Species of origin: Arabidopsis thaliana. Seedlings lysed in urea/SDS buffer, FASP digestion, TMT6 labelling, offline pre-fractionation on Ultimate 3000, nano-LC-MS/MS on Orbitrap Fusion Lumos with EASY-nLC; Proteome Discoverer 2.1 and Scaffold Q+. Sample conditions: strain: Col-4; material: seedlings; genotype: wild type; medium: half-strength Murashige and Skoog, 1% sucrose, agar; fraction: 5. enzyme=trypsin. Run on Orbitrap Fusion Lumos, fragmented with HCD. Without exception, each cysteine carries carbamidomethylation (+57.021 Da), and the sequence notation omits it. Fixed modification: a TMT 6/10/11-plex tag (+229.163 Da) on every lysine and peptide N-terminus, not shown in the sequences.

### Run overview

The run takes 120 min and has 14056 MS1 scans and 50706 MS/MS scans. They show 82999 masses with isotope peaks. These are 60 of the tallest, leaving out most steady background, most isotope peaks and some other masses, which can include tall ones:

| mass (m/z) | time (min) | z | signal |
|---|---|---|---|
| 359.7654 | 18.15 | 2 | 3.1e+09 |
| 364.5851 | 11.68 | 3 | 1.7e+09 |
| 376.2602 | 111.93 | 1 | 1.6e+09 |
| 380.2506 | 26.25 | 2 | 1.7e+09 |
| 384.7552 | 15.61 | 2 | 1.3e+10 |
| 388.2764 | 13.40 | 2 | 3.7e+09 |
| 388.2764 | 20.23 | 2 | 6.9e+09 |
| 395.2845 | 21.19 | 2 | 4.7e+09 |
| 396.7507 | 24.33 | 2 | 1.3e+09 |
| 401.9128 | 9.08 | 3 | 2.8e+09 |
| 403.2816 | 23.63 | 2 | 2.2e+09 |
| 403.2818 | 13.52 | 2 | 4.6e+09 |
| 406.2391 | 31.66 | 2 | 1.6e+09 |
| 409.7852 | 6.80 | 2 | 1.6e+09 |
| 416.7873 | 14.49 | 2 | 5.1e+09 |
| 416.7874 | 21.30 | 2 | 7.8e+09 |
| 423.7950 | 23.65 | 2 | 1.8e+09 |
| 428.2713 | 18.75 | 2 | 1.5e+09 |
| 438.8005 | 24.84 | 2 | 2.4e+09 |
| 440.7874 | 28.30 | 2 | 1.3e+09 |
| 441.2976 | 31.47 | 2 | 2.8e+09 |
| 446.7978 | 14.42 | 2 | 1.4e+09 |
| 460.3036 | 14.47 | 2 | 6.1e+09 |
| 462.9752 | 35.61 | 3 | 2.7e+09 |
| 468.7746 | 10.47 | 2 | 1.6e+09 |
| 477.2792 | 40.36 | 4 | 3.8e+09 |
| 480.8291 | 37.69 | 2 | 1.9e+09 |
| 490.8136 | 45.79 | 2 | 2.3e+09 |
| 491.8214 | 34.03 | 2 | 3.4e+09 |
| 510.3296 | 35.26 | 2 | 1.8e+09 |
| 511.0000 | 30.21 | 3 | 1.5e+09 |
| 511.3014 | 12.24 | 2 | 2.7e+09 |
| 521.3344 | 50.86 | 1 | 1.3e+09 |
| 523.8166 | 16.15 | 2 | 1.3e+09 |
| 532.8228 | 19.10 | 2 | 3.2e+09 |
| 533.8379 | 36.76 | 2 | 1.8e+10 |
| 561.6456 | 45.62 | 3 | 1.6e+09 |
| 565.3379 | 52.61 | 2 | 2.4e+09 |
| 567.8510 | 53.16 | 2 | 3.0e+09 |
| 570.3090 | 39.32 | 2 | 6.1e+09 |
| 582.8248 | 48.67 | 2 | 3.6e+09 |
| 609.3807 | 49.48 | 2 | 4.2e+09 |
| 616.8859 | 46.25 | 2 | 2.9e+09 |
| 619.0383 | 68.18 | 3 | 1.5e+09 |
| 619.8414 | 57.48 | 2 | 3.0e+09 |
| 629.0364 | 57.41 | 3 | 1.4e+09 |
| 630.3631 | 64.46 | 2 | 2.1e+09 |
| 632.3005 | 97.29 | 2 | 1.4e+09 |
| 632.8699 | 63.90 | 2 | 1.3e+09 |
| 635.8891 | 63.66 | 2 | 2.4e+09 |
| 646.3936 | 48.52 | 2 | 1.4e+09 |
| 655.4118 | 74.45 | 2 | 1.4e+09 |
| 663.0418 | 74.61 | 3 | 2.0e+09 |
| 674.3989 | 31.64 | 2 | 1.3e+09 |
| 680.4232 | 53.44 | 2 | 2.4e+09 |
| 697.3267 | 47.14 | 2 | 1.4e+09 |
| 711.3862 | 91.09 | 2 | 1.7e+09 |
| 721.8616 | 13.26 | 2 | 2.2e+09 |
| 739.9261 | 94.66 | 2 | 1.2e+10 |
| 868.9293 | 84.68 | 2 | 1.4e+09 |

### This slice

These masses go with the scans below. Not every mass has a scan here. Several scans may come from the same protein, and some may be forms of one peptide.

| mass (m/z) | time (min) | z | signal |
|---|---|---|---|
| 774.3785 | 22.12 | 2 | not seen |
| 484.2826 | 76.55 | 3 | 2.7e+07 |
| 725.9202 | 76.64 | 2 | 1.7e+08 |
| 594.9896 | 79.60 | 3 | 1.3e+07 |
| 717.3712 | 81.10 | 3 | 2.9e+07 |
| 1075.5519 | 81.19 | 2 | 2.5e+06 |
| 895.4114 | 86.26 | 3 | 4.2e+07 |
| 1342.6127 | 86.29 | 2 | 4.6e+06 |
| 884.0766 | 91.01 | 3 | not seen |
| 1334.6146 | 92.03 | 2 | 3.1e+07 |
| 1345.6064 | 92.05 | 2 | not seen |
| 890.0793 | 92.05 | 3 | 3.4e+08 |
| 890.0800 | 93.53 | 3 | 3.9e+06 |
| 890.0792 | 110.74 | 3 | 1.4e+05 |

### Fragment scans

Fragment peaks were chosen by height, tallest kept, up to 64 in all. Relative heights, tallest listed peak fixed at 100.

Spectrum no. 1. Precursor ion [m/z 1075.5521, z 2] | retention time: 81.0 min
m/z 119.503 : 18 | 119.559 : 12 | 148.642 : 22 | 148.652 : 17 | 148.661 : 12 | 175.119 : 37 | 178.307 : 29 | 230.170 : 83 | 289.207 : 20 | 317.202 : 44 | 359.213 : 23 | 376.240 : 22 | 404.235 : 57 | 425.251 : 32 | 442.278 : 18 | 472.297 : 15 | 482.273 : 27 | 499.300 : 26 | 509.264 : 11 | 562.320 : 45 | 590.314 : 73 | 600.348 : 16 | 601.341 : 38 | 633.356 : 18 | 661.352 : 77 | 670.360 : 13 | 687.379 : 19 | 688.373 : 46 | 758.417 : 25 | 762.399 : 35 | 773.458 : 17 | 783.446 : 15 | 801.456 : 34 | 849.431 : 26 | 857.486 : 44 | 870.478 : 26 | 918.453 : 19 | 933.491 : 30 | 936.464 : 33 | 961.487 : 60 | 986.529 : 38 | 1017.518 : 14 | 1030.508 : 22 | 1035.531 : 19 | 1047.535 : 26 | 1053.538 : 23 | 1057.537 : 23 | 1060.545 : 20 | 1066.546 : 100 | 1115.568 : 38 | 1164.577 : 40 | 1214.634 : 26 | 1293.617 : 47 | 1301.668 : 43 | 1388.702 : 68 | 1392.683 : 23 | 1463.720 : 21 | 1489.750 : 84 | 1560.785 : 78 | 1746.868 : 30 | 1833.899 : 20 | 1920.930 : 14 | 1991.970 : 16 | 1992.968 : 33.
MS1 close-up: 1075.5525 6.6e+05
Possible peptides:
1) SSWATSSVEEVASTGPGIR (prob. 99%)
Source protein: Glycolate oxidase 2 (GLO2, Q9LRS0) (or a close relative)
Fragment annotation:
m/z 119.503 : 18 (?) | 119.559 : 12 (?) | 148.642 : 22 (?) | 148.652 : 17 (?) | 148.661 : 12 (?) | 175.119 : 37 (y1) | 178.307 : 29 (?) | 230.170 : 83 (intact tag) | 289.207 : 20 (a1) | 317.202 : 44 (b1) | 359.213 : 23 (?) | 376.240 : 22 (a2) | 404.235 : 57 (b2) | 425.251 : 32 (y4-NH3) | 442.278 : 18 (y4) | 472.297 : 15 (?) | 482.273 : 27 (y5-NH3) | 499.300 : 26 (y5) | 509.264 : 11 (?) | 562.320 : 45 (a3) | 590.314 : 73 (b3) | 600.348 : 16 (y6) | 601.341 : 38 (?) | 633.356 : 18 (a4) | 661.352 : 77 (b4) | 670.360 : 13 (?) | 687.379 : 19 (y7) | 688.373 : 46 (?) | 758.417 : 25 (y8) | 762.399 : 35 (b5) | 773.458 : 17 (?) | 783.446 : 15 (?) | 801.456 : 34 (?) | 849.431 : 26 (b6) | 857.486 : 44 (y9) | 870.478 : 26 (?) | 918.453 : 19 (b7-H2O) | 933.491 : 30 (?) | 936.464 : 33 (b7) | 961.487 : 60 (?) | 986.529 : 38 (y10) | 1017.518 : 14 (b8-H2O) | 1030.508 : 22 (?) | 1035.531 : 19 (b8) | 1047.535 : 26 (?) | 1053.538 : 23 (?) | 1057.537 : 23 (?) | 1060.545 : 20 (?) | 1066.546 : 100 (precursor-H2O²⁺) | 1115.568 : 38 (y11) | 1164.577 : 40 (b9) | 1214.634 : 26 (y12) | 1293.617 : 47 (b10) | 1301.668 : 43 (y13) | 1388.702 : 68 (y14) | 1392.683 : 23 (b11) | 1463.720 : 21 (b12) | 1489.750 : 84 (y15) | 1560.785 : 78 (y16) | 1746.868 : 30 (y17) | 1833.899 : 20 (y18) | 1920.930 : 14 (?) | 1991.970 : 16 (?) | 1992.968 : 33 (?).

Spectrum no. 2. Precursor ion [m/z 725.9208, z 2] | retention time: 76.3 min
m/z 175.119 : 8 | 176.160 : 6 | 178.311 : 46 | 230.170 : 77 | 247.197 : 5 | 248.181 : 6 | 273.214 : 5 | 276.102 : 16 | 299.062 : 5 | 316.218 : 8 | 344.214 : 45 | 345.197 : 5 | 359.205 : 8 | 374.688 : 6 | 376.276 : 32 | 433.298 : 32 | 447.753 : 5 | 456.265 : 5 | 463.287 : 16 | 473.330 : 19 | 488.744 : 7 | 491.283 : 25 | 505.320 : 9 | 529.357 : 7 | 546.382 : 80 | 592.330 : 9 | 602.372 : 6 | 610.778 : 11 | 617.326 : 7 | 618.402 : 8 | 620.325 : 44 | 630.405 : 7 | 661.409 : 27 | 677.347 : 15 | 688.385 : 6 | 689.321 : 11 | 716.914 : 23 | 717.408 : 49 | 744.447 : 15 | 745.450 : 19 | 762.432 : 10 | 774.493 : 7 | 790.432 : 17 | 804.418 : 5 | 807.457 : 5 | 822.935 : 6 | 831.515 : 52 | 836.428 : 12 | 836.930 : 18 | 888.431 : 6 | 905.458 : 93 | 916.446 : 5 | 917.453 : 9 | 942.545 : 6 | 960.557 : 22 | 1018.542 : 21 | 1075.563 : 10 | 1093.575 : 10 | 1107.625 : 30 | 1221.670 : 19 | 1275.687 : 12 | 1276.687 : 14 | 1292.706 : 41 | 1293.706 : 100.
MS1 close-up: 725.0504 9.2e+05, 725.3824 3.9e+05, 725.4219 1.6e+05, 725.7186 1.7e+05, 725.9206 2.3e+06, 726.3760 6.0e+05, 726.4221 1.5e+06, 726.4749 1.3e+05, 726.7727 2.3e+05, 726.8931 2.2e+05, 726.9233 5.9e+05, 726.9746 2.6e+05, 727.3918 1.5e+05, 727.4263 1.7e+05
Possible peptides:
1) NFEGLDLGK (prob. 99%)
Source protein: Glycolate oxidase 2 (GLO2, Q9LRS0) (or a close relative)
Fragment annotation:
m/z 175.119 : 8 (?) | 176.160 : 6 (?) | 178.311 : 46 (?) | 230.170 : 77 (intact tag) | 247.197 : 5 (?) | 248.181 : 6 (?) | 273.214 : 5 (?) | 276.102 : 16 (?) | 299.062 : 5 (?) | 316.218 : 8 (a1) | 344.214 : 45 (b1) | 345.197 : 5 (?) | 359.205 : 8 (?) | 374.688 : 6 (?) | 376.276 : 32 (y1) | 433.298 : 32 (y2) | 447.753 : 5 (?) | 456.265 : 5 (?) | 463.287 : 16 (a2) | 473.330 : 19 (?) | 488.744 : 7 (?) | 491.283 : 25 (b2) | 505.320 : 9 (?) | 529.357 : 7 (y3-NH3) | 546.382 : 80 (y3) | 592.330 : 9 (a3) | 602.372 : 6 (?) | 610.778 : 11 (?) | 617.326 : 7 (?) | 618.402 : 8 (?) | 620.325 : 44 (b3) | 630.405 : 7 (?) | 661.409 : 27 (y4) | 677.347 : 15 (b4) | 688.385 : 6 (?) | 689.321 : 11 (?) | 716.914 : 23 (precursor-H2O²⁺) | 717.408 : 49 (precursor-NH3²⁺) | 744.447 : 15 (?) | 745.450 : 19 (?) | 762.432 : 10 (a5) | 774.493 : 7 (y5) | 790.432 : 17 (b5) | 804.418 : 5 (?) | 807.457 : 5 (?) | 822.935 : 6 (?) | 831.515 : 52 (y6) | 836.428 : 12 (?) | 836.930 : 18 (?) | 888.431 : 6 (b6-NH3) | 905.458 : 93 (b6) | 916.446 : 5 (?) | 917.453 : 9 (?) | 942.545 : 6 (y7-H2O) | 960.557 : 22 (y7) | 1018.542 : 21 (b7) | 1075.563 : 10 (b8) | 1093.575 : 10 (?) | 1107.625 : 30 (y8) | 1221.670 : 19 (?) | 1275.687 : 12 (?) | 1276.687 : 14 (?) | 1292.706 : 41 (?) | 1293.706 : 100 (?).

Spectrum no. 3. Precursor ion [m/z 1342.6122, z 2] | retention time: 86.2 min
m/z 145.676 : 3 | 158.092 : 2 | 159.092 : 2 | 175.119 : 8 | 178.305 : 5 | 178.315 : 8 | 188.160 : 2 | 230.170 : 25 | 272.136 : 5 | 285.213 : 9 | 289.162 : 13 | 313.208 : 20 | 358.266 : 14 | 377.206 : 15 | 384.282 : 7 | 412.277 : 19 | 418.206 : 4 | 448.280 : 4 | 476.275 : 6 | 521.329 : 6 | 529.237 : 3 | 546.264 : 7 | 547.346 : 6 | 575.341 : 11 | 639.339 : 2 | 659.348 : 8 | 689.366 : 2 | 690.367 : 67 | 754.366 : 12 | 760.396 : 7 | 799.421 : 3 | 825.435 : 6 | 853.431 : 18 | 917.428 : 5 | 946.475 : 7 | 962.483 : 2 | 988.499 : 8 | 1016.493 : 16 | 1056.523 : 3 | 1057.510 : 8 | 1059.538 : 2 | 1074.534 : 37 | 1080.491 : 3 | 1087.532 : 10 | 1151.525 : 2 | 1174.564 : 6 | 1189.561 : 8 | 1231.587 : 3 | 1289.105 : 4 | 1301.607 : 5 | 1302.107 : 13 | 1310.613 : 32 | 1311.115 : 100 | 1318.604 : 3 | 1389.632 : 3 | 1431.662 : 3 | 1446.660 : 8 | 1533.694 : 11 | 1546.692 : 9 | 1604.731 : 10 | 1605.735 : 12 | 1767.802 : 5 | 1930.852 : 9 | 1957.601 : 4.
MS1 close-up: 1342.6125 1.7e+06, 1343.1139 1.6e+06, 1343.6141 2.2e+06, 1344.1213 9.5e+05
Possible peptides:
1) M(ox)VYDYYASGAEDQWTLQENR (prob. 99%)
Source protein: Glycolate oxidase 2 (GLO2, Q9LRS0) (or a close relative)
Fragment annotation:
m/z 145.676 : 3 (?) | 158.092 : 2 (y1-NH3) | 159.092 : 2 (immonium W) | 175.119 : 8 (y1) | 178.305 : 5 (?) | 178.315 : 8 (?) | 188.160 : 2 (?) | 230.170 : 25 (intact tag) | 272.136 : 5 (y2-NH3) | 285.213 : 9 (?) | 289.162 : 13 (y2) | 313.208 : 20 (?) | 358.266 : 14 (?) | 377.206 : 15 (b1) | 384.282 : 7 (?) | 412.277 : 19 (b2-CH4SO) | 418.206 : 4 (y3) | 448.280 : 4 (a2) | 476.275 : 6 (b2) | 521.329 : 6 (?) | 529.237 : 3 (y4-NH3) | 546.264 : 7 (y4) | 547.346 : 6 (?) | 575.341 : 11 (b3-CH4SO) | 639.339 : 2 (b3) | 659.348 : 8 (y5) | 689.366 : 2 (?) | 690.367 : 67 (b4-CH4SO) | 754.366 : 12 (b4) | 760.396 : 7 (y6) | 799.421 : 3 (?) | 825.435 : 6 (?) | 853.431 : 18 (b5-CH4SO) | 917.428 : 5 (b5) | 946.475 : 7 (y7) | 962.483 : 2 (?) | 988.499 : 8 (?) | 1016.493 : 16 (b6-CH4SO) | 1056.523 : 3 (y8-H2O) | 1057.510 : 8 (y8-NH3) | 1059.538 : 2 (?) | 1074.534 : 37 (y8) | 1080.491 : 3 (b6) | 1087.532 : 10 (b7-CH4SO) | 1151.525 : 2 (b7) | 1174.564 : 6 (b8-CH4SO) | 1189.561 : 8 (y9) | 1231.587 : 3 (b9-CH4SO) | 1289.105 : 4 (?) | 1301.607 : 5 (?) | 1302.107 : 13 (?) | 1310.613 : 32 (precursor-CH4SO²⁺) | 1311.115 : 100 (?) | 1318.604 : 3 (y10) | 1389.632 : 3 (y11) | 1431.662 : 3 (b11-CH4SO) | 1446.660 : 8 (y12) | 1533.694 : 11 (y13) | 1546.692 : 9 (b12-CH4SO) | 1604.731 : 10 (y14) | 1605.735 : 12 (y14 13C) | 1767.802 : 5 (y15) | 1930.852 : 9 (y16) | 1957.601 : 4 (?).

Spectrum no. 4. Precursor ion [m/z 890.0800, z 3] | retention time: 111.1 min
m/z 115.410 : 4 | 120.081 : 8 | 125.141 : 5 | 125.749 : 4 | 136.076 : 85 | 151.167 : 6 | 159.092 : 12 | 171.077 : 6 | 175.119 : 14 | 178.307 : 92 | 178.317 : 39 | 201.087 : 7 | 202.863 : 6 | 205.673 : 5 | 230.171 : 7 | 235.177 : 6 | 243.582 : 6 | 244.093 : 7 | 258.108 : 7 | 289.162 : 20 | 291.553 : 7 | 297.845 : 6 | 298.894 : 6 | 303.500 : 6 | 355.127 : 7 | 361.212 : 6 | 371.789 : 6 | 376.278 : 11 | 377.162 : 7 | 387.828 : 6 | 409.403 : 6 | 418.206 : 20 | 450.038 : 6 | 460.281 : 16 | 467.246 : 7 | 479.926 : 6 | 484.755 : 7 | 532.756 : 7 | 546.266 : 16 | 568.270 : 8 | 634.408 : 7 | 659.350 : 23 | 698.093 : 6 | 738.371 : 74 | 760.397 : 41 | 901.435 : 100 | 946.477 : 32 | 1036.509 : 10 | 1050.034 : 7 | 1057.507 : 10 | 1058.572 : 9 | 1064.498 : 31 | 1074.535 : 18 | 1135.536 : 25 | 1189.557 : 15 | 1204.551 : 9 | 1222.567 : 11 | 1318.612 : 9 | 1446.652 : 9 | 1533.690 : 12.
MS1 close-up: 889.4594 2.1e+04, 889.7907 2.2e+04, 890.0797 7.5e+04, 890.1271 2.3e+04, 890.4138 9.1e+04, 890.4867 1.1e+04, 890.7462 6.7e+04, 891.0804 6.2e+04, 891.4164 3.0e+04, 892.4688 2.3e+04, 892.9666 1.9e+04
Compared with scan 3, this peptide measures about 15.99 Da lighter. Recurring here: that scan's y5, y6, y7, y8, y9, y10, y12 and y13. Moved by the same mass: scan 3's b1 to 361.212, b2 to 460.281, b4 to 738.371, b5 to 901.435, b6 to 1064.498.
Possible peptides:
1) MVYDYYASGAEDQWTLQENR (prob. 99%)
Source protein: Glycolate oxidase 2 (GLO2, Q9LRS0) (or a close relative)
Fragment annotation:
m/z 115.410 : 4 (?) | 120.081 : 8 (?) | 125.141 : 5 (?) | 125.749 : 4 (?) | 136.076 : 85 (immonium Y) | 151.167 : 6 (?) | 159.092 : 12 (immonium W) | 171.077 : 6 (?) | 175.119 : 14 (y1) | 178.307 : 92 (?) | 178.317 : 39 (?) | 201.087 : 7 (internal AE) | 202.863 : 6 (?) | 205.673 : 5 (?) | 230.171 : 7 (intact tag) | 235.177 : 6 (?) | 243.582 : 6 (?) | 244.093 : 7 (internal DQ) | 258.108 : 7 (internal QE) | 289.162 : 20 (y2) | 291.553 : 7 (?) | 297.845 : 6 (?) | 298.894 : 6 (?) | 303.500 : 6 (?) | 355.127 : 7 (?) | 361.212 : 6 (b1) | 371.789 : 6 (?) | 376.278 : 11 (?) | 377.162 : 7 (?) | 387.828 : 6 (?) | 409.403 : 6 (?) | 418.206 : 20 (y3) | 450.038 : 6 (?) | 460.281 : 16 (b2) | 467.246 : 7 (?) | 479.926 : 6 (?) | 484.755 : 7 (?) | 532.756 : 7 (?) | 546.266 : 16 (y4) | 568.270 : 8 (?) | 634.408 : 7 (?) | 659.350 : 23 (y5) | 698.093 : 6 (?) | 738.371 : 74 (b4) | 760.397 : 41 (y6) | 901.435 : 100 (b5) | 946.477 : 32 (y7) | 1036.509 : 10 (a6) | 1050.034 : 7 (?) | 1057.507 : 10 (y8-NH3) | 1058.572 : 9 (?) | 1064.498 : 31 (b6) | 1074.535 : 18 (y8) | 1135.536 : 25 (b7) | 1189.557 : 15 (y9) | 1204.551 : 9 (b8-H2O) | 1222.567 : 11 (b8) | 1318.612 : 9 (y10) | 1446.652 : 9 (y12) | 1533.690 : 12 (y13).

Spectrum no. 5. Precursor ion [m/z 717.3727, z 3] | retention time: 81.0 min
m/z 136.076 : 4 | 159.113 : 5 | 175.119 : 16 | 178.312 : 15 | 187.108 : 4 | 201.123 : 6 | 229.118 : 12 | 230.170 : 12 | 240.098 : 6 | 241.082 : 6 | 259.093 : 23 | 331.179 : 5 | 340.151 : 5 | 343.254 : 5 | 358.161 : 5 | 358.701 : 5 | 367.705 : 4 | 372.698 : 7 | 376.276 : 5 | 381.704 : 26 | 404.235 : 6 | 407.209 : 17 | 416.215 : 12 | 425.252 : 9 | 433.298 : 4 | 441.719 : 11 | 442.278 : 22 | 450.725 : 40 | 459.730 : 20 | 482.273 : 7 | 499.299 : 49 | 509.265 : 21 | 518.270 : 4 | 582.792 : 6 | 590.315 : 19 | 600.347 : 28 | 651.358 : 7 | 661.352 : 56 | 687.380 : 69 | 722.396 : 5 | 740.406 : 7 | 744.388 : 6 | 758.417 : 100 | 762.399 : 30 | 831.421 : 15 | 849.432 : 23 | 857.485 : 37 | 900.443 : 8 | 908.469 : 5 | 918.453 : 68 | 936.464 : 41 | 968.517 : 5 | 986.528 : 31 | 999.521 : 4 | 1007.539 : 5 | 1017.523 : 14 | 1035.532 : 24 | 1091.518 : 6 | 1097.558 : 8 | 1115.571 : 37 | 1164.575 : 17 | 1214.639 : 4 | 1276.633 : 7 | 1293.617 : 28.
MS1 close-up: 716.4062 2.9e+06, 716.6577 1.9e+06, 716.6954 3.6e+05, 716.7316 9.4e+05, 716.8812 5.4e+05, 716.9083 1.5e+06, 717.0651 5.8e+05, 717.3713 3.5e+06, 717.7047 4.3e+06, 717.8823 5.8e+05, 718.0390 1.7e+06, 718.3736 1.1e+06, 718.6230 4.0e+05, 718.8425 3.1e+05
The same neutral mass as scan 1, in a different charge state and at about the same time. Shared peaks include that scan's y5, y6, y7, y8, y9, y10, y11 and y12.
Possible peptides:
1) SSWATSSVEEVASTGPGIR (prob. 99%)
Source protein: Glycolate oxidase 2 (GLO2, Q9LRS0) (or a close relative)
Fragment annotation:
m/z 136.076 : 4 (?) | 159.113 : 5 (internal SV-CO) | 175.119 : 16 (y1) | 178.312 : 15 (?) | 187.108 : 4 (internal SV) | 201.123 : 6 (internal VE-CO) | 229.118 : 12 (internal VE) | 230.170 : 12 (intact tag) | 240.098 : 6 (?) | 241.082 : 6 (internal EE-H2O) | 259.093 : 23 (internal EE) | 331.179 : 5 (?) | 340.151 : 5 (internal VEE-H2O) | 343.254 : 5 (?) | 358.161 : 5 (internal VEE) | 358.701 : 5 (?) | 367.705 : 4 (?) | 372.698 : 7 (?) | 376.276 : 5 (?) | 381.704 : 26 (?) | 404.235 : 6 (b2) | 407.209 : 17 (?) | 416.215 : 12 (?) | 425.252 : 9 (y4-NH3) | 433.298 : 4 (?) | 441.719 : 11 (?) | 442.278 : 22 (y4) | 450.725 : 40 (?) | 459.730 : 20 (?) | 482.273 : 7 (y5-NH3) | 499.299 : 49 (y5) | 509.265 : 21 (?) | 518.270 : 4 (?) | 582.792 : 6 (?) | 590.315 : 19 (b3) | 600.347 : 28 (y6) | 651.358 : 7 (?) | 661.352 : 56 (b4) | 687.380 : 69 (y7) | 722.396 : 5 (?) | 740.406 : 7 (y8-H2O) | 744.388 : 6 (b5-H2O) | 758.417 : 100 (y8) | 762.399 : 30 (b5) | 831.421 : 15 (b6-H2O) | 849.432 : 23 (b6) | 857.485 : 37 (y9) | 900.443 : 8 (?) | 908.469 : 5 (a7) | 918.453 : 68 (b7-H2O) | 936.464 : 41 (b7) | 968.517 : 5 (y10-H2O) | 986.528 : 31 (y10) | 999.521 : 4 (?) | 1007.539 : 5 (a8) | 1017.523 : 14 (b8-H2O) | 1035.532 : 24 (b8) | 1091.518 : 6 (?) | 1097.558 : 8 (y11-H2O) | 1115.571 : 37 (y11) | 1164.575 : 17 (b9) | 1214.639 : 4 (y12) | 1276.633 : 7 (?) | 1293.617 : 28 (b10).

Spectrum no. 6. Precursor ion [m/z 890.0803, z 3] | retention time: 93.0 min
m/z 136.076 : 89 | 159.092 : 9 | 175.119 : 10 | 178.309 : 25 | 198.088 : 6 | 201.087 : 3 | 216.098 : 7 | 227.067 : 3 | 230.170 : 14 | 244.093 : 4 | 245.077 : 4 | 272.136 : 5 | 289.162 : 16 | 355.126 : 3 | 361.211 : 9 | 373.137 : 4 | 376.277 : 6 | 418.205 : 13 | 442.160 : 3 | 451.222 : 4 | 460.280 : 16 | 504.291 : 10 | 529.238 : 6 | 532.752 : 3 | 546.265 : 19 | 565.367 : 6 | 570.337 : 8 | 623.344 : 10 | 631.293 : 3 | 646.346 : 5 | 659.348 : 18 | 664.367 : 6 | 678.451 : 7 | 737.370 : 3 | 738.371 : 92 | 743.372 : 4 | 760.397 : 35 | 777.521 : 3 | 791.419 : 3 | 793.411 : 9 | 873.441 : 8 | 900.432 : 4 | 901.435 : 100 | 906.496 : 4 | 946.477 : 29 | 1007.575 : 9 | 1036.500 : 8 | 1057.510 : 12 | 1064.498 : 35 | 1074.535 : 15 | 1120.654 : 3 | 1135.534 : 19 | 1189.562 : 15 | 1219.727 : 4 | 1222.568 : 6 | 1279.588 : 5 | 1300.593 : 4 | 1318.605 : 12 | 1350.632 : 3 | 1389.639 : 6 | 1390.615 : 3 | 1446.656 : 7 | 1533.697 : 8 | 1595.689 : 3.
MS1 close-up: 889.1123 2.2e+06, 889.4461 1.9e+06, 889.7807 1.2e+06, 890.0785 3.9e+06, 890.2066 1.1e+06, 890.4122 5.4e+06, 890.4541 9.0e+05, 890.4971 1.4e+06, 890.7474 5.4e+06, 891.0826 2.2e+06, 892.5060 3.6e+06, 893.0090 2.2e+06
The same precursor as scan 4, but 18 min earlier. The peaks in common include scan 4's y5, y6, y7, y8, y9, y10, y12 and y13.
Possible peptides:
1) MVYDYYASGAEDQWTLQENR (prob. 99%)
Source protein: Glycolate oxidase 2 (GLO2, Q9LRS0) (or a close relative)
Fragment annotation:
m/z 136.076 : 89 (immonium Y) | 159.092 : 9 (immonium W) | 175.119 : 10 (y1) | 178.309 : 25 (?) | 198.088 : 6 (internal ASG-H2O) | 201.087 : 3 (internal AE) | 216.098 : 7 (internal ASG) | 227.067 : 3 (internal ED-H2O) | 230.170 : 14 (intact tag) | 244.093 : 4 (internal DQ) | 245.077 : 4 (internal ED) | 272.136 : 5 (y2-NH3) | 289.162 : 16 (y2) | 355.126 : 3 (internal EDQ-H2O) | 361.211 : 9 (b1) | 373.137 : 4 (internal EDQ) | 376.277 : 6 (?) | 418.205 : 13 (y3) | 442.160 : 3 (internal YDY) | 451.222 : 4 (?) | 460.280 : 16 (b2) | 504.291 : 10 (?) | 529.238 : 6 (y4-NH3) | 532.752 : 3 (?) | 546.265 : 19 (y4) | 565.367 : 6 (?) | 570.337 : 8 (?) | 623.344 : 10 (b3) | 631.293 : 3 (?) | 646.346 : 5 (?) | 659.348 : 18 (y5) | 664.367 : 6 (?) | 678.451 : 7 (?) | 737.370 : 3 (?) | 738.371 : 92 (b4) | 743.372 : 4 (y6-NH3) | 760.397 : 35 (y6) | 777.521 : 3 (?) | 791.419 : 3 (?) | 793.411 : 9 (?) | 873.441 : 8 (a5) | 900.432 : 4 (?) | 901.435 : 100 (b5) | 906.496 : 4 (?) | 946.477 : 29 (y7) | 1007.575 : 9 (?) | 1036.500 : 8 (a6) | 1057.510 : 12 (y8-NH3) | 1064.498 : 35 (b6) | 1074.535 : 15 (y8) | 1120.654 : 3 (?) | 1135.534 : 19 (b7) | 1189.562 : 15 (y9) | 1219.727 : 4 (?) | 1222.568 : 6 (b8) | 1279.588 : 5 (b9) | 1300.593 : 4 (y10-H2O) | 1318.605 : 12 (y10) | 1350.632 : 3 (b10) | 1389.639 : 6 (y11) | 1390.615 : 3 (?) | 1446.656 : 7 (y12) | 1533.697 : 8 (y13) | 1595.689 : 3 (?).

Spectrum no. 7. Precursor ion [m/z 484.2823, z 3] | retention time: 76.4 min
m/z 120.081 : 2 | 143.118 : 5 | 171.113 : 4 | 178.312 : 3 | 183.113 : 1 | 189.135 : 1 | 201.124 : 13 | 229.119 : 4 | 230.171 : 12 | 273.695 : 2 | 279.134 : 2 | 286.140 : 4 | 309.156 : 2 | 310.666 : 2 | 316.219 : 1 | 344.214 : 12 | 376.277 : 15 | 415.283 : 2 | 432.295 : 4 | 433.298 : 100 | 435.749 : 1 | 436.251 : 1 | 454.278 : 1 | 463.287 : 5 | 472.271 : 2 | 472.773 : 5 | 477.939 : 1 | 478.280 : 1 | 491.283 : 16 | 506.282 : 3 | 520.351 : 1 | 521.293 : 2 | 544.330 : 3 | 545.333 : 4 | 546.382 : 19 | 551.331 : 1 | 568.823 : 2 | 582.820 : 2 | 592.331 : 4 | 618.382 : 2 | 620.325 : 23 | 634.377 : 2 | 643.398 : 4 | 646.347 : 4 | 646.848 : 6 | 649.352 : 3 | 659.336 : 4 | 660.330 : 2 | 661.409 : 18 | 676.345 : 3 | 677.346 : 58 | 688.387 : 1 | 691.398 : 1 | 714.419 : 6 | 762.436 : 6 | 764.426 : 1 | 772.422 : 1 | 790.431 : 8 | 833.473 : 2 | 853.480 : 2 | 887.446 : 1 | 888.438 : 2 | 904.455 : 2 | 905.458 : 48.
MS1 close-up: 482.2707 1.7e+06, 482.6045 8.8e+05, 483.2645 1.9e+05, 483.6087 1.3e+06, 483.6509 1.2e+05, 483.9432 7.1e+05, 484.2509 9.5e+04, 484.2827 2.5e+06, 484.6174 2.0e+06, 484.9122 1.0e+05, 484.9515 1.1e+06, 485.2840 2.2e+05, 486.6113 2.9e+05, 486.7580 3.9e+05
Same neutral mass as scan 2, at another charge and at about the same time. Shared peaks include that scan's b3, b4, b5, b6, y1, y2, y3 and y4.
Possible peptides:
1) NFEGLDLGK (prob. 99%)
Source protein: Glycolate oxidase 2 (GLO2, Q9LRS0) (or a close relative)
Fragment annotation:
m/z 120.081 : 2 (immonium F) | 143.118 : 5 (internal GL-CO) | 171.113 : 4 (internal GL) | 178.312 : 3 (?) | 183.113 : 1 (?) | 189.135 : 1 (?) | 201.124 : 13 (internal LD-CO) | 229.119 : 4 (internal LD) | 230.171 : 12 (intact tag) | 273.695 : 2 (y3²⁺) | 279.134 : 2 (?) | 286.140 : 4 (internal GLD) | 309.156 : 2 (?) | 310.666 : 2 (?) | 316.219 : 1 (a1) | 344.214 : 12 (b1) | 376.277 : 15 (y1) | 415.283 : 2 (?) | 432.295 : 4 (?) | 433.298 : 100 (y2) | 435.749 : 1 (?) | 436.251 : 1 (?) | 454.278 : 1 (?) | 463.287 : 5 (a2) | 472.271 : 2 (y7-NH3²⁺) | 472.773 : 5 (?) | 477.939 : 1 (?) | 478.280 : 1 (precursor-H2O³⁺) | 491.283 : 16 (b2) | 506.282 : 3 (?) | 520.351 : 1 (?) | 521.293 : 2 (?) | 544.330 : 3 (?) | 545.333 : 4 (?) | 546.382 : 19 (y3) | 551.331 : 1 (?) | 568.823 : 2 (?) | 582.820 : 2 (?) | 592.331 : 4 (a3) | 618.382 : 2 (?) | 620.325 : 23 (b3) | 634.377 : 2 (?) | 643.398 : 4 (y4-H2O) | 646.347 : 4 (?) | 646.848 : 6 (?) | 649.352 : 3 (a4) | 659.336 : 4 (b4-H2O) | 660.330 : 2 (?) | 661.409 : 18 (y4) | 676.345 : 3 (?) | 677.346 : 58 (b4) | 688.387 : 1 (?) | 691.398 : 1 (?) | 714.419 : 6 (?) | 762.436 : 6 (a5) | 764.426 : 1 (?) | 772.422 : 1 (b5-H2O) | 790.431 : 8 (b5) | 833.473 : 2 (?) | 853.480 : 2 (?) | 887.446 : 1 (b6-H2O) | 888.438 : 2 (b6-NH3) | 904.455 : 2 (?) | 905.458 : 48 (b6).

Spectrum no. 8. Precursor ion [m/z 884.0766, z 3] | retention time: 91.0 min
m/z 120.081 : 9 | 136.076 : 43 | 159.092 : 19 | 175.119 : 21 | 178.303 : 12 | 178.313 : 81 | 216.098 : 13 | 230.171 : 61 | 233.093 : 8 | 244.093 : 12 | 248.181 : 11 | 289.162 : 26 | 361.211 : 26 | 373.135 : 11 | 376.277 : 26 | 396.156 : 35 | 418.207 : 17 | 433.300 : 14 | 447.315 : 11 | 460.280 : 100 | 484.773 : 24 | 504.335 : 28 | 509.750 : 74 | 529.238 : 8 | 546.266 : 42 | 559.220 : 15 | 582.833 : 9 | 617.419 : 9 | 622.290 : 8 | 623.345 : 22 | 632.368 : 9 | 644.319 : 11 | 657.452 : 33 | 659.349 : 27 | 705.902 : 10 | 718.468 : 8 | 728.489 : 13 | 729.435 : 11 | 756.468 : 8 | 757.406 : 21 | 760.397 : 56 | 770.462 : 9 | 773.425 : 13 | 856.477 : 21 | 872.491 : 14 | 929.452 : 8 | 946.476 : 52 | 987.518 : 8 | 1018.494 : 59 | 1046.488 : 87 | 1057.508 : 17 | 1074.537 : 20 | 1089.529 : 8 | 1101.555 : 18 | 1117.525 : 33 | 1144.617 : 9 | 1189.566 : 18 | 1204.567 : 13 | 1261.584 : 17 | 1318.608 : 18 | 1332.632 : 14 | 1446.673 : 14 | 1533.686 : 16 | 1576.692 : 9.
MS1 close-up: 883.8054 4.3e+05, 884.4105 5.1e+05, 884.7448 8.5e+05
Against scan 4, this peptide measures about 18.01 Da lighter. The peaks in common include scan 4's y5, y6, y7, y8, y9, y10, y12 and y13. Moved by the same mass: scan 4's b6 to 1046.488, b7 to 1117.525, b8 to 1204.567.
Possible peptides:
1) MVYD(-h2o)YYASGAEDQWTLQENR (prob. 85%)
Source protein: Glycolate oxidase 2 (GLO2, Q9LRS0) (or a close relative)
Fragment annotation:
m/z 120.081 : 9 (?) | 136.076 : 43 (immonium Y) | 159.092 : 19 (immonium W) | 175.119 : 21 (y1) | 178.303 : 12 (?) | 178.313 : 81 (?) | 216.098 : 13 (internal ASG) | 230.171 : 61 (intact tag) | 233.093 : 8 (?) | 244.093 : 12 (internal DQ) | 248.181 : 11 (?) | 289.162 : 26 (y2) | 361.211 : 26 (b1) | 373.135 : 11 (internal EDQ) | 376.277 : 26 (?) | 396.156 : 35 (?) | 418.207 : 17 (y3) | 433.300 : 14 (?) | 447.315 : 11 (?) | 460.280 : 100 (b2) | 484.773 : 24 (?) | 504.335 : 28 (?) | 509.750 : 74 (?) | 529.238 : 8 (y4-NH3) | 546.266 : 42 (y4) | 559.220 : 15 (internal EDQW) | 582.833 : 9 (?) | 617.419 : 9 (?) | 622.290 : 8 (?) | 623.345 : 22 (b3) | 632.368 : 9 (?) | 644.319 : 11 (?) | 657.452 : 33 (?) | 659.349 : 27 (y5) | 705.902 : 10 (?) | 718.468 : 8 (?) | 728.489 : 13 (?) | 729.435 : 11 (?) | 756.468 : 8 (?) | 757.406 : 21 (?) | 760.397 : 56 (y6) | 770.462 : 9 (?) | 773.425 : 13 (?) | 856.477 : 21 (?) | 872.491 : 14 (?) | 929.452 : 8 (y7-NH3) | 946.476 : 52 (y7) | 987.518 : 8 (?) | 1018.494 : 59 (a6) | 1046.488 : 87 (b6) | 1057.508 : 17 (y8-NH3) | 1074.537 : 20 (y8) | 1089.529 : 8 (a7) | 1101.555 : 18 (?) | 1117.525 : 33 (b7) | 1144.617 : 9 (?) | 1189.566 : 18 (y9) | 1204.567 : 13 (b8) | 1261.584 : 17 (b9) | 1318.608 : 18 (y10) | 1332.632 : 14 (b10) | 1446.673 : 14 (y12) | 1533.686 : 16 (y13) | 1576.692 : 9 (b12).

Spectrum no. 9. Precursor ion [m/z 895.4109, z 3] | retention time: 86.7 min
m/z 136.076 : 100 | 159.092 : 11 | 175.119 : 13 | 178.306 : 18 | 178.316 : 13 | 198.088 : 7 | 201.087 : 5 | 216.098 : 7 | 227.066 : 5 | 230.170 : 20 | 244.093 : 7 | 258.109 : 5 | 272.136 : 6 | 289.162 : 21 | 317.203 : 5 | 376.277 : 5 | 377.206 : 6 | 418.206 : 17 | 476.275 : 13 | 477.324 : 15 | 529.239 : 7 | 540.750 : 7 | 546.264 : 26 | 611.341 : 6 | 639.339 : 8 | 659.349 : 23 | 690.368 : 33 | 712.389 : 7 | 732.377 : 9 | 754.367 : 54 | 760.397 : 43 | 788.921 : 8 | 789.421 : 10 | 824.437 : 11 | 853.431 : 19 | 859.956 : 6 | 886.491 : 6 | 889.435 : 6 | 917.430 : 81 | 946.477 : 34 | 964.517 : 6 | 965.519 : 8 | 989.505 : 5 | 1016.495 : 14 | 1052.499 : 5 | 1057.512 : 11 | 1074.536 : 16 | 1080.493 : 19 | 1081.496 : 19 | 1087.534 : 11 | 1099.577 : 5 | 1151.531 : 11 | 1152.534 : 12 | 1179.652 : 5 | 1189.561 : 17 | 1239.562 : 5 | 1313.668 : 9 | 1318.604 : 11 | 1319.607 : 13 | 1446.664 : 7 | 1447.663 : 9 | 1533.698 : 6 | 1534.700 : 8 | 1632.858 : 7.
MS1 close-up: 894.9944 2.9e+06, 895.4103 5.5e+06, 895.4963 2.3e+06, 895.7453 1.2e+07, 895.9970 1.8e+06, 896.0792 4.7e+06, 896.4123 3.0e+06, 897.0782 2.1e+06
Same neutral mass as scan 3, at another charge and at about the same time. Shared peaks include that scan's y5, y6, y7, y8, y9, y10, y12 and y13.
Possible peptides:
1) M(ox)VYDYYASGAEDQWTLQENR (prob. 99%)
Source protein: Glycolate oxidase 2 (GLO2, Q9LRS0) (or a close relative)
Fragment annotation:
m/z 136.076 : 100 (immonium Y) | 159.092 : 11 (immonium W) | 175.119 : 13 (y1) | 178.306 : 18 (?) | 178.316 : 13 (?) | 198.088 : 7 (internal ASG-H2O) | 201.087 : 5 (internal AE) | 216.098 : 7 (internal ASG) | 227.066 : 5 (?) | 230.170 : 20 (intact tag) | 244.093 : 7 (internal DQ) | 258.109 : 5 (internal QE) | 272.136 : 6 (y2-NH3) | 289.162 : 21 (y2) | 317.203 : 5 (?) | 376.277 : 5 (?) | 377.206 : 6 (b1) | 418.206 : 17 (y3) | 476.275 : 13 (b2) | 477.324 : 15 (?) | 529.239 : 7 (y4-NH3) | 540.750 : 7 (?) | 546.264 : 26 (y4) | 611.341 : 6 (a3) | 639.339 : 8 (b3) | 659.349 : 23 (y5) | 690.368 : 33 (b4-CH4SO) | 712.389 : 7 (?) | 732.377 : 9 (?) | 754.367 : 54 (b4) | 760.397 : 43 (y6) | 788.921 : 8 (?) | 789.421 : 10 (?) | 824.437 : 11 (?) | 853.431 : 19 (b5-CH4SO) | 859.956 : 6 (?) | 886.491 : 6 (?) | 889.435 : 6 (a5) | 917.430 : 81 (b5) | 946.477 : 34 (y7) | 964.517 : 6 (?) | 965.519 : 8 (?) | 989.505 : 5 (?) | 1016.495 : 14 (b6-CH4SO) | 1052.499 : 5 (a6) | 1057.512 : 11 (y8-NH3) | 1074.536 : 16 (y8) | 1080.493 : 19 (b6) | 1081.496 : 19 (b6 13C) | 1087.534 : 11 (b7-CH4SO) | 1099.577 : 5 (?) | 1151.531 : 11 (b7) | 1152.534 : 12 (b7 13C) | 1179.652 : 5 (?) | 1189.561 : 17 (y9) | 1239.562 : 5 (?) | 1313.668 : 9 (?) | 1318.604 : 11 (y10) | 1319.607 : 13 (y10 13C) | 1446.664 : 7 (y12) | 1447.663 : 9 (y12 13C) | 1533.698 : 6 (y13) | 1534.700 : 8 (y13 13C) | 1632.858 : 7 (?).

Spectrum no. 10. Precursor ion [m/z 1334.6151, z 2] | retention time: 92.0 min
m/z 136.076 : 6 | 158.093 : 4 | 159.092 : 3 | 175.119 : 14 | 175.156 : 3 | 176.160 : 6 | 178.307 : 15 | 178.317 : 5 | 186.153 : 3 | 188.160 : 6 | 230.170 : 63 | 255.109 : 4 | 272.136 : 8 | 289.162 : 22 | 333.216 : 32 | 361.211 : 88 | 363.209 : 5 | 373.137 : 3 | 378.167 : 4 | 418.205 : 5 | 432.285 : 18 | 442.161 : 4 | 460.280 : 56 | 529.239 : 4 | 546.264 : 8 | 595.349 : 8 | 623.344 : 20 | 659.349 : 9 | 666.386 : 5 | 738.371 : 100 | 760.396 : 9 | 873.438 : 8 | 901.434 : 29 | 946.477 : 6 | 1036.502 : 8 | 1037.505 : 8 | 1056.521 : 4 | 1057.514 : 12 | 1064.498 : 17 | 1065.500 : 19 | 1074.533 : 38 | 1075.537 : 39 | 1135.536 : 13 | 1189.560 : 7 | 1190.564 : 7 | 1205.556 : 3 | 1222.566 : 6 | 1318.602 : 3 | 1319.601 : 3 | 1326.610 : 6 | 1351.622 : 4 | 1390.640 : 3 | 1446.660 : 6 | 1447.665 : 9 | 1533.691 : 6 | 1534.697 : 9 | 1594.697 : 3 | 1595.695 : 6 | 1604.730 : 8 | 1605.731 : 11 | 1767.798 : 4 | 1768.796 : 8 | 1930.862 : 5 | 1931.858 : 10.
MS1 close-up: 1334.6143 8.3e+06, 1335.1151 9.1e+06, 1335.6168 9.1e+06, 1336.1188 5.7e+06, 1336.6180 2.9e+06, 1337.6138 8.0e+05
The same neutral mass as scan 4, in a different charge state, but 19 min earlier. Recurring here: that scan's y5, y6, y7, y8, y9, y10, y12 and y13.
Possible peptides:
1) MVYDYYASGAEDQWTLQENR (prob. 99%)
Source protein: Glycolate oxidase 2 (GLO2, Q9LRS0) (or a close relative)
Fragment annotation:
m/z 136.076 : 6 (immonium Y) | 158.093 : 4 (y1-NH3) | 159.092 : 3 (immonium W) | 175.119 : 14 (y1) | 175.156 : 3 (?) | 176.160 : 6 (?) | 178.307 : 15 (?) | 178.317 : 5 (?) | 186.153 : 3 (?) | 188.160 : 6 (?) | 230.170 : 63 (intact tag) | 255.109 : 4 (?) | 272.136 : 8 (y2-NH3) | 289.162 : 22 (y2) | 333.216 : 32 (a1) | 361.211 : 88 (b1) | 363.209 : 5 (?) | 373.137 : 3 (internal EDQ) | 378.167 : 4 (internal VYD) | 418.205 : 5 (y3) | 432.285 : 18 (a2) | 442.161 : 4 (internal YDY) | 460.280 : 56 (b2) | 529.239 : 4 (y4-NH3) | 546.264 : 8 (y4) | 595.349 : 8 (a3) | 623.344 : 20 (b3) | 659.349 : 9 (y5) | 666.386 : 5 (?) | 738.371 : 100 (b4) | 760.396 : 9 (y6) | 873.438 : 8 (a5) | 901.434 : 29 (b5) | 946.477 : 6 (y7) | 1036.502 : 8 (a6) | 1037.505 : 8 (a6 13C) | 1056.521 : 4 (y8-H2O) | 1057.514 : 12 (y8-NH3) | 1064.498 : 17 (b6) | 1065.500 : 19 (b6 13C) | 1074.533 : 38 (y8) | 1075.537 : 39 (y8 13C) | 1135.536 : 13 (b7) | 1189.560 : 7 (y9) | 1190.564 : 7 (y9 13C) | 1205.556 : 3 (?) | 1222.566 : 6 (b8) | 1318.602 : 3 (y10) | 1319.601 : 3 (y10 13C) | 1326.610 : 6 (?) | 1351.622 : 4 (?) | 1390.640 : 3 (?) | 1446.660 : 6 (y12) | 1447.665 : 9 (y12 13C) | 1533.691 : 6 (y13) | 1534.697 : 9 (y13 13C) | 1594.697 : 3 (b12) | 1595.695 : 6 (b12 13C) | 1604.730 : 8 (y14) | 1605.731 : 11 (y14 13C) | 1767.798 : 4 (y15) | 1768.796 : 8 (?) | 1930.862 : 5 (y16) | 1931.858 : 10 (y16 13C).

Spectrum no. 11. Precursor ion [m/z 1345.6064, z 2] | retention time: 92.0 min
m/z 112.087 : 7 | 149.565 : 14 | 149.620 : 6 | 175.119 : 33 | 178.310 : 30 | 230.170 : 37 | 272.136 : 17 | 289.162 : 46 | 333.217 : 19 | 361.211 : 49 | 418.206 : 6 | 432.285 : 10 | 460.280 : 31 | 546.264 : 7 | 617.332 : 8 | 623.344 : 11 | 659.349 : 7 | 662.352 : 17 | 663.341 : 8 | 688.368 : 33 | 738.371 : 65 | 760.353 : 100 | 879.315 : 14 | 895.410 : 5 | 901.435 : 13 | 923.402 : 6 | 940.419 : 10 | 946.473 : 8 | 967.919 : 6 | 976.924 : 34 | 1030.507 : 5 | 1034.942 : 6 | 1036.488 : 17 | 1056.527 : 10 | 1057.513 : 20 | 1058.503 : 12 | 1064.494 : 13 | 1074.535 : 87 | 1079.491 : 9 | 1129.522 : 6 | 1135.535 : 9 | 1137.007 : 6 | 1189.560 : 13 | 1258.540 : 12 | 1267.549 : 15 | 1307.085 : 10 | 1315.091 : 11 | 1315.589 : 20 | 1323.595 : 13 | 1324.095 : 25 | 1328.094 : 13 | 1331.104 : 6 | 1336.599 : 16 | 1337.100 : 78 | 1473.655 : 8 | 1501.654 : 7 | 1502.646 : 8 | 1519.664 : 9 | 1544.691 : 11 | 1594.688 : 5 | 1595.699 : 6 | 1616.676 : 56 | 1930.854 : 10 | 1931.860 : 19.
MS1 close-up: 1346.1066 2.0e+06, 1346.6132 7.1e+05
Possible peptides: unidentified

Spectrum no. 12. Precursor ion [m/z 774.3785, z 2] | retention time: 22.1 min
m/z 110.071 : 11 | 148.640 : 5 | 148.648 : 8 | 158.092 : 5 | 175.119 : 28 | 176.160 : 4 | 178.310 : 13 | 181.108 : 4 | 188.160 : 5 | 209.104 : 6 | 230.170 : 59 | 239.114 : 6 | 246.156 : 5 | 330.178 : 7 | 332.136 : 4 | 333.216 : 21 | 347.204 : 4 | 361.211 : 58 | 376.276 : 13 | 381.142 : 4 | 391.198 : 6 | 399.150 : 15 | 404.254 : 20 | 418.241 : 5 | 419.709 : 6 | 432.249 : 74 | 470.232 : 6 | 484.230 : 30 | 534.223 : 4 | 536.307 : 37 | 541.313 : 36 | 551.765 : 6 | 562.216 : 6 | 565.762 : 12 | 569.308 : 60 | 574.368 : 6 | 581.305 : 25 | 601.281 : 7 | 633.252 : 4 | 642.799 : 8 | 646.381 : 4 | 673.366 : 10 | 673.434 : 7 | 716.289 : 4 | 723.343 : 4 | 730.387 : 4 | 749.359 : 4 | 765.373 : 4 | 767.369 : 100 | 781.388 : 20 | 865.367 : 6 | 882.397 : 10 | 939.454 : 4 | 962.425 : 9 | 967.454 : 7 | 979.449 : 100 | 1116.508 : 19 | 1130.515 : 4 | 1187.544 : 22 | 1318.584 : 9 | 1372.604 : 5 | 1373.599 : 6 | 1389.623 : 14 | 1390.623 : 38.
Possible peptides:
1) MAHPDGEYATAR (prob. 99%)
Source protein: Glycolate oxidase 2 (GLO2, Q9LRS0) (or a close relative)
Fragment annotation:
m/z 110.071 : 11 (immonium H) | 148.640 : 5 (?) | 148.648 : 8 (?) | 158.092 : 5 (y1-NH3) | 175.119 : 28 (y1) | 176.160 : 4 (?) | 178.310 : 13 (?) | 181.108 : 4 (internal AH-CO) | 188.160 : 5 (?) | 209.104 : 6 (internal AH) | 230.170 : 59 (intact tag) | 239.114 : 6 (?) | 246.156 : 5 (y2) | 330.178 : 7 (y3-NH3) | 332.136 : 4 (?) | 333.216 : 21 (a1) | 347.204 : 4 (y3) | 361.211 : 58 (b1) | 376.276 : 13 (?) | 381.142 : 4 (?) | 391.198 : 6 (?) | 399.150 : 15 (internal PDGE) | 404.254 : 20 (a2) | 418.241 : 5 (y4) | 419.709 : 6 (b6²⁺) | 432.249 : 74 (b2) | 470.232 : 6 (?) | 484.230 : 30 (b7²⁺) | 534.223 : 4 (?) | 536.307 : 37 (?) | 541.313 : 36 (a3) | 551.765 : 6 (?) | 562.216 : 6 (internal PDGEY) | 565.762 : 12 (b8²⁺) | 569.308 : 60 (b3) | 574.368 : 6 (?) | 581.305 : 25 (y5) | 601.281 : 7 (b9²⁺) | 633.252 : 4 (internal PDGEYA) | 642.799 : 8 (b10-H2O²⁺) | 646.381 : 4 (?) | 673.366 : 10 (?) | 673.434 : 7 (?) | 716.289 : 4 (?) | 723.343 : 4 (?) | 730.387 : 4 (?) | 749.359 : 4 (y7-H2O) | 765.373 : 4 (precursor-H2O²⁺) | 767.369 : 100 (y7) | 781.388 : 20 (b5) | 865.367 : 6 (y8-NH3) | 882.397 : 10 (y8) | 939.454 : 4 (a7) | 962.425 : 9 (y9-NH3) | 967.454 : 7 (b7) | 979.449 : 100 (y9) | 1116.508 : 19 (y10) | 1130.515 : 4 (b8) | 1187.544 : 22 (y11) | 1318.584 : 9 (?) | 1372.604 : 5 (?) | 1373.599 : 6 (?) | 1389.623 : 14 (?) | 1390.623 : 38 (?).

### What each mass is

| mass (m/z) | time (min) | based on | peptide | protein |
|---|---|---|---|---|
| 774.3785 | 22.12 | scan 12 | MAHPDGEYATAR | GLO2 (or a close relative) |
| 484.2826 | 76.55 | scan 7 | NFEGLDLGK | GLO2 (or a close relative) |
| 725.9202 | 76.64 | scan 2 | NFEGLDLGK | GLO2 (or a close relative) |
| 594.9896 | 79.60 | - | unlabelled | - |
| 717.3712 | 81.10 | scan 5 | SSWATSSVEEVASTGPGIR | GLO2 (or a close relative) |
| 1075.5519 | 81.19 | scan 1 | SSWATSSVEEVASTGPGIR | GLO2 (or a close relative) |
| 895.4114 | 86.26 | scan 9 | M(ox)VYDYYASGAEDQWTLQENR | GLO2 (or a close relative) |
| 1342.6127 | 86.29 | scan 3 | M(ox)VYDYYASGAEDQWTLQENR | GLO2 (or a close relative) |
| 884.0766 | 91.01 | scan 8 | MVYD(-h2o)YYASGAEDQWTLQENR | GLO2 (or a close relative) |
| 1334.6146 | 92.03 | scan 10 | MVYDYYASGAEDQWTLQENR | GLO2 (or a close relative) |
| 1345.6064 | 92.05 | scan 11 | unlabelled | - |
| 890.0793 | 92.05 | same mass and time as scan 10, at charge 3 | MVYDYYASGAEDQWTLQENR | GLO2 (or a close relative) |
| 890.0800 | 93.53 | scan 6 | MVYDYYASGAEDQWTLQENR | GLO2 (or a close relative) |
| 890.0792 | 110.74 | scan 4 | MVYDYYASGAEDQWTLQENR | GLO2 (or a close relative) |

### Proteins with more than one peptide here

- Scans 1, 2, 3, 4, 5, 6, 7, 8, 9, 10 and 12: 4 peptides of Glycolate oxidase 2 (GLO2, Q9LRS0). These scans cover residues 20-39, 83-94, 106-124 and 182-190 of its 367 residues. Each could also come from a close relative.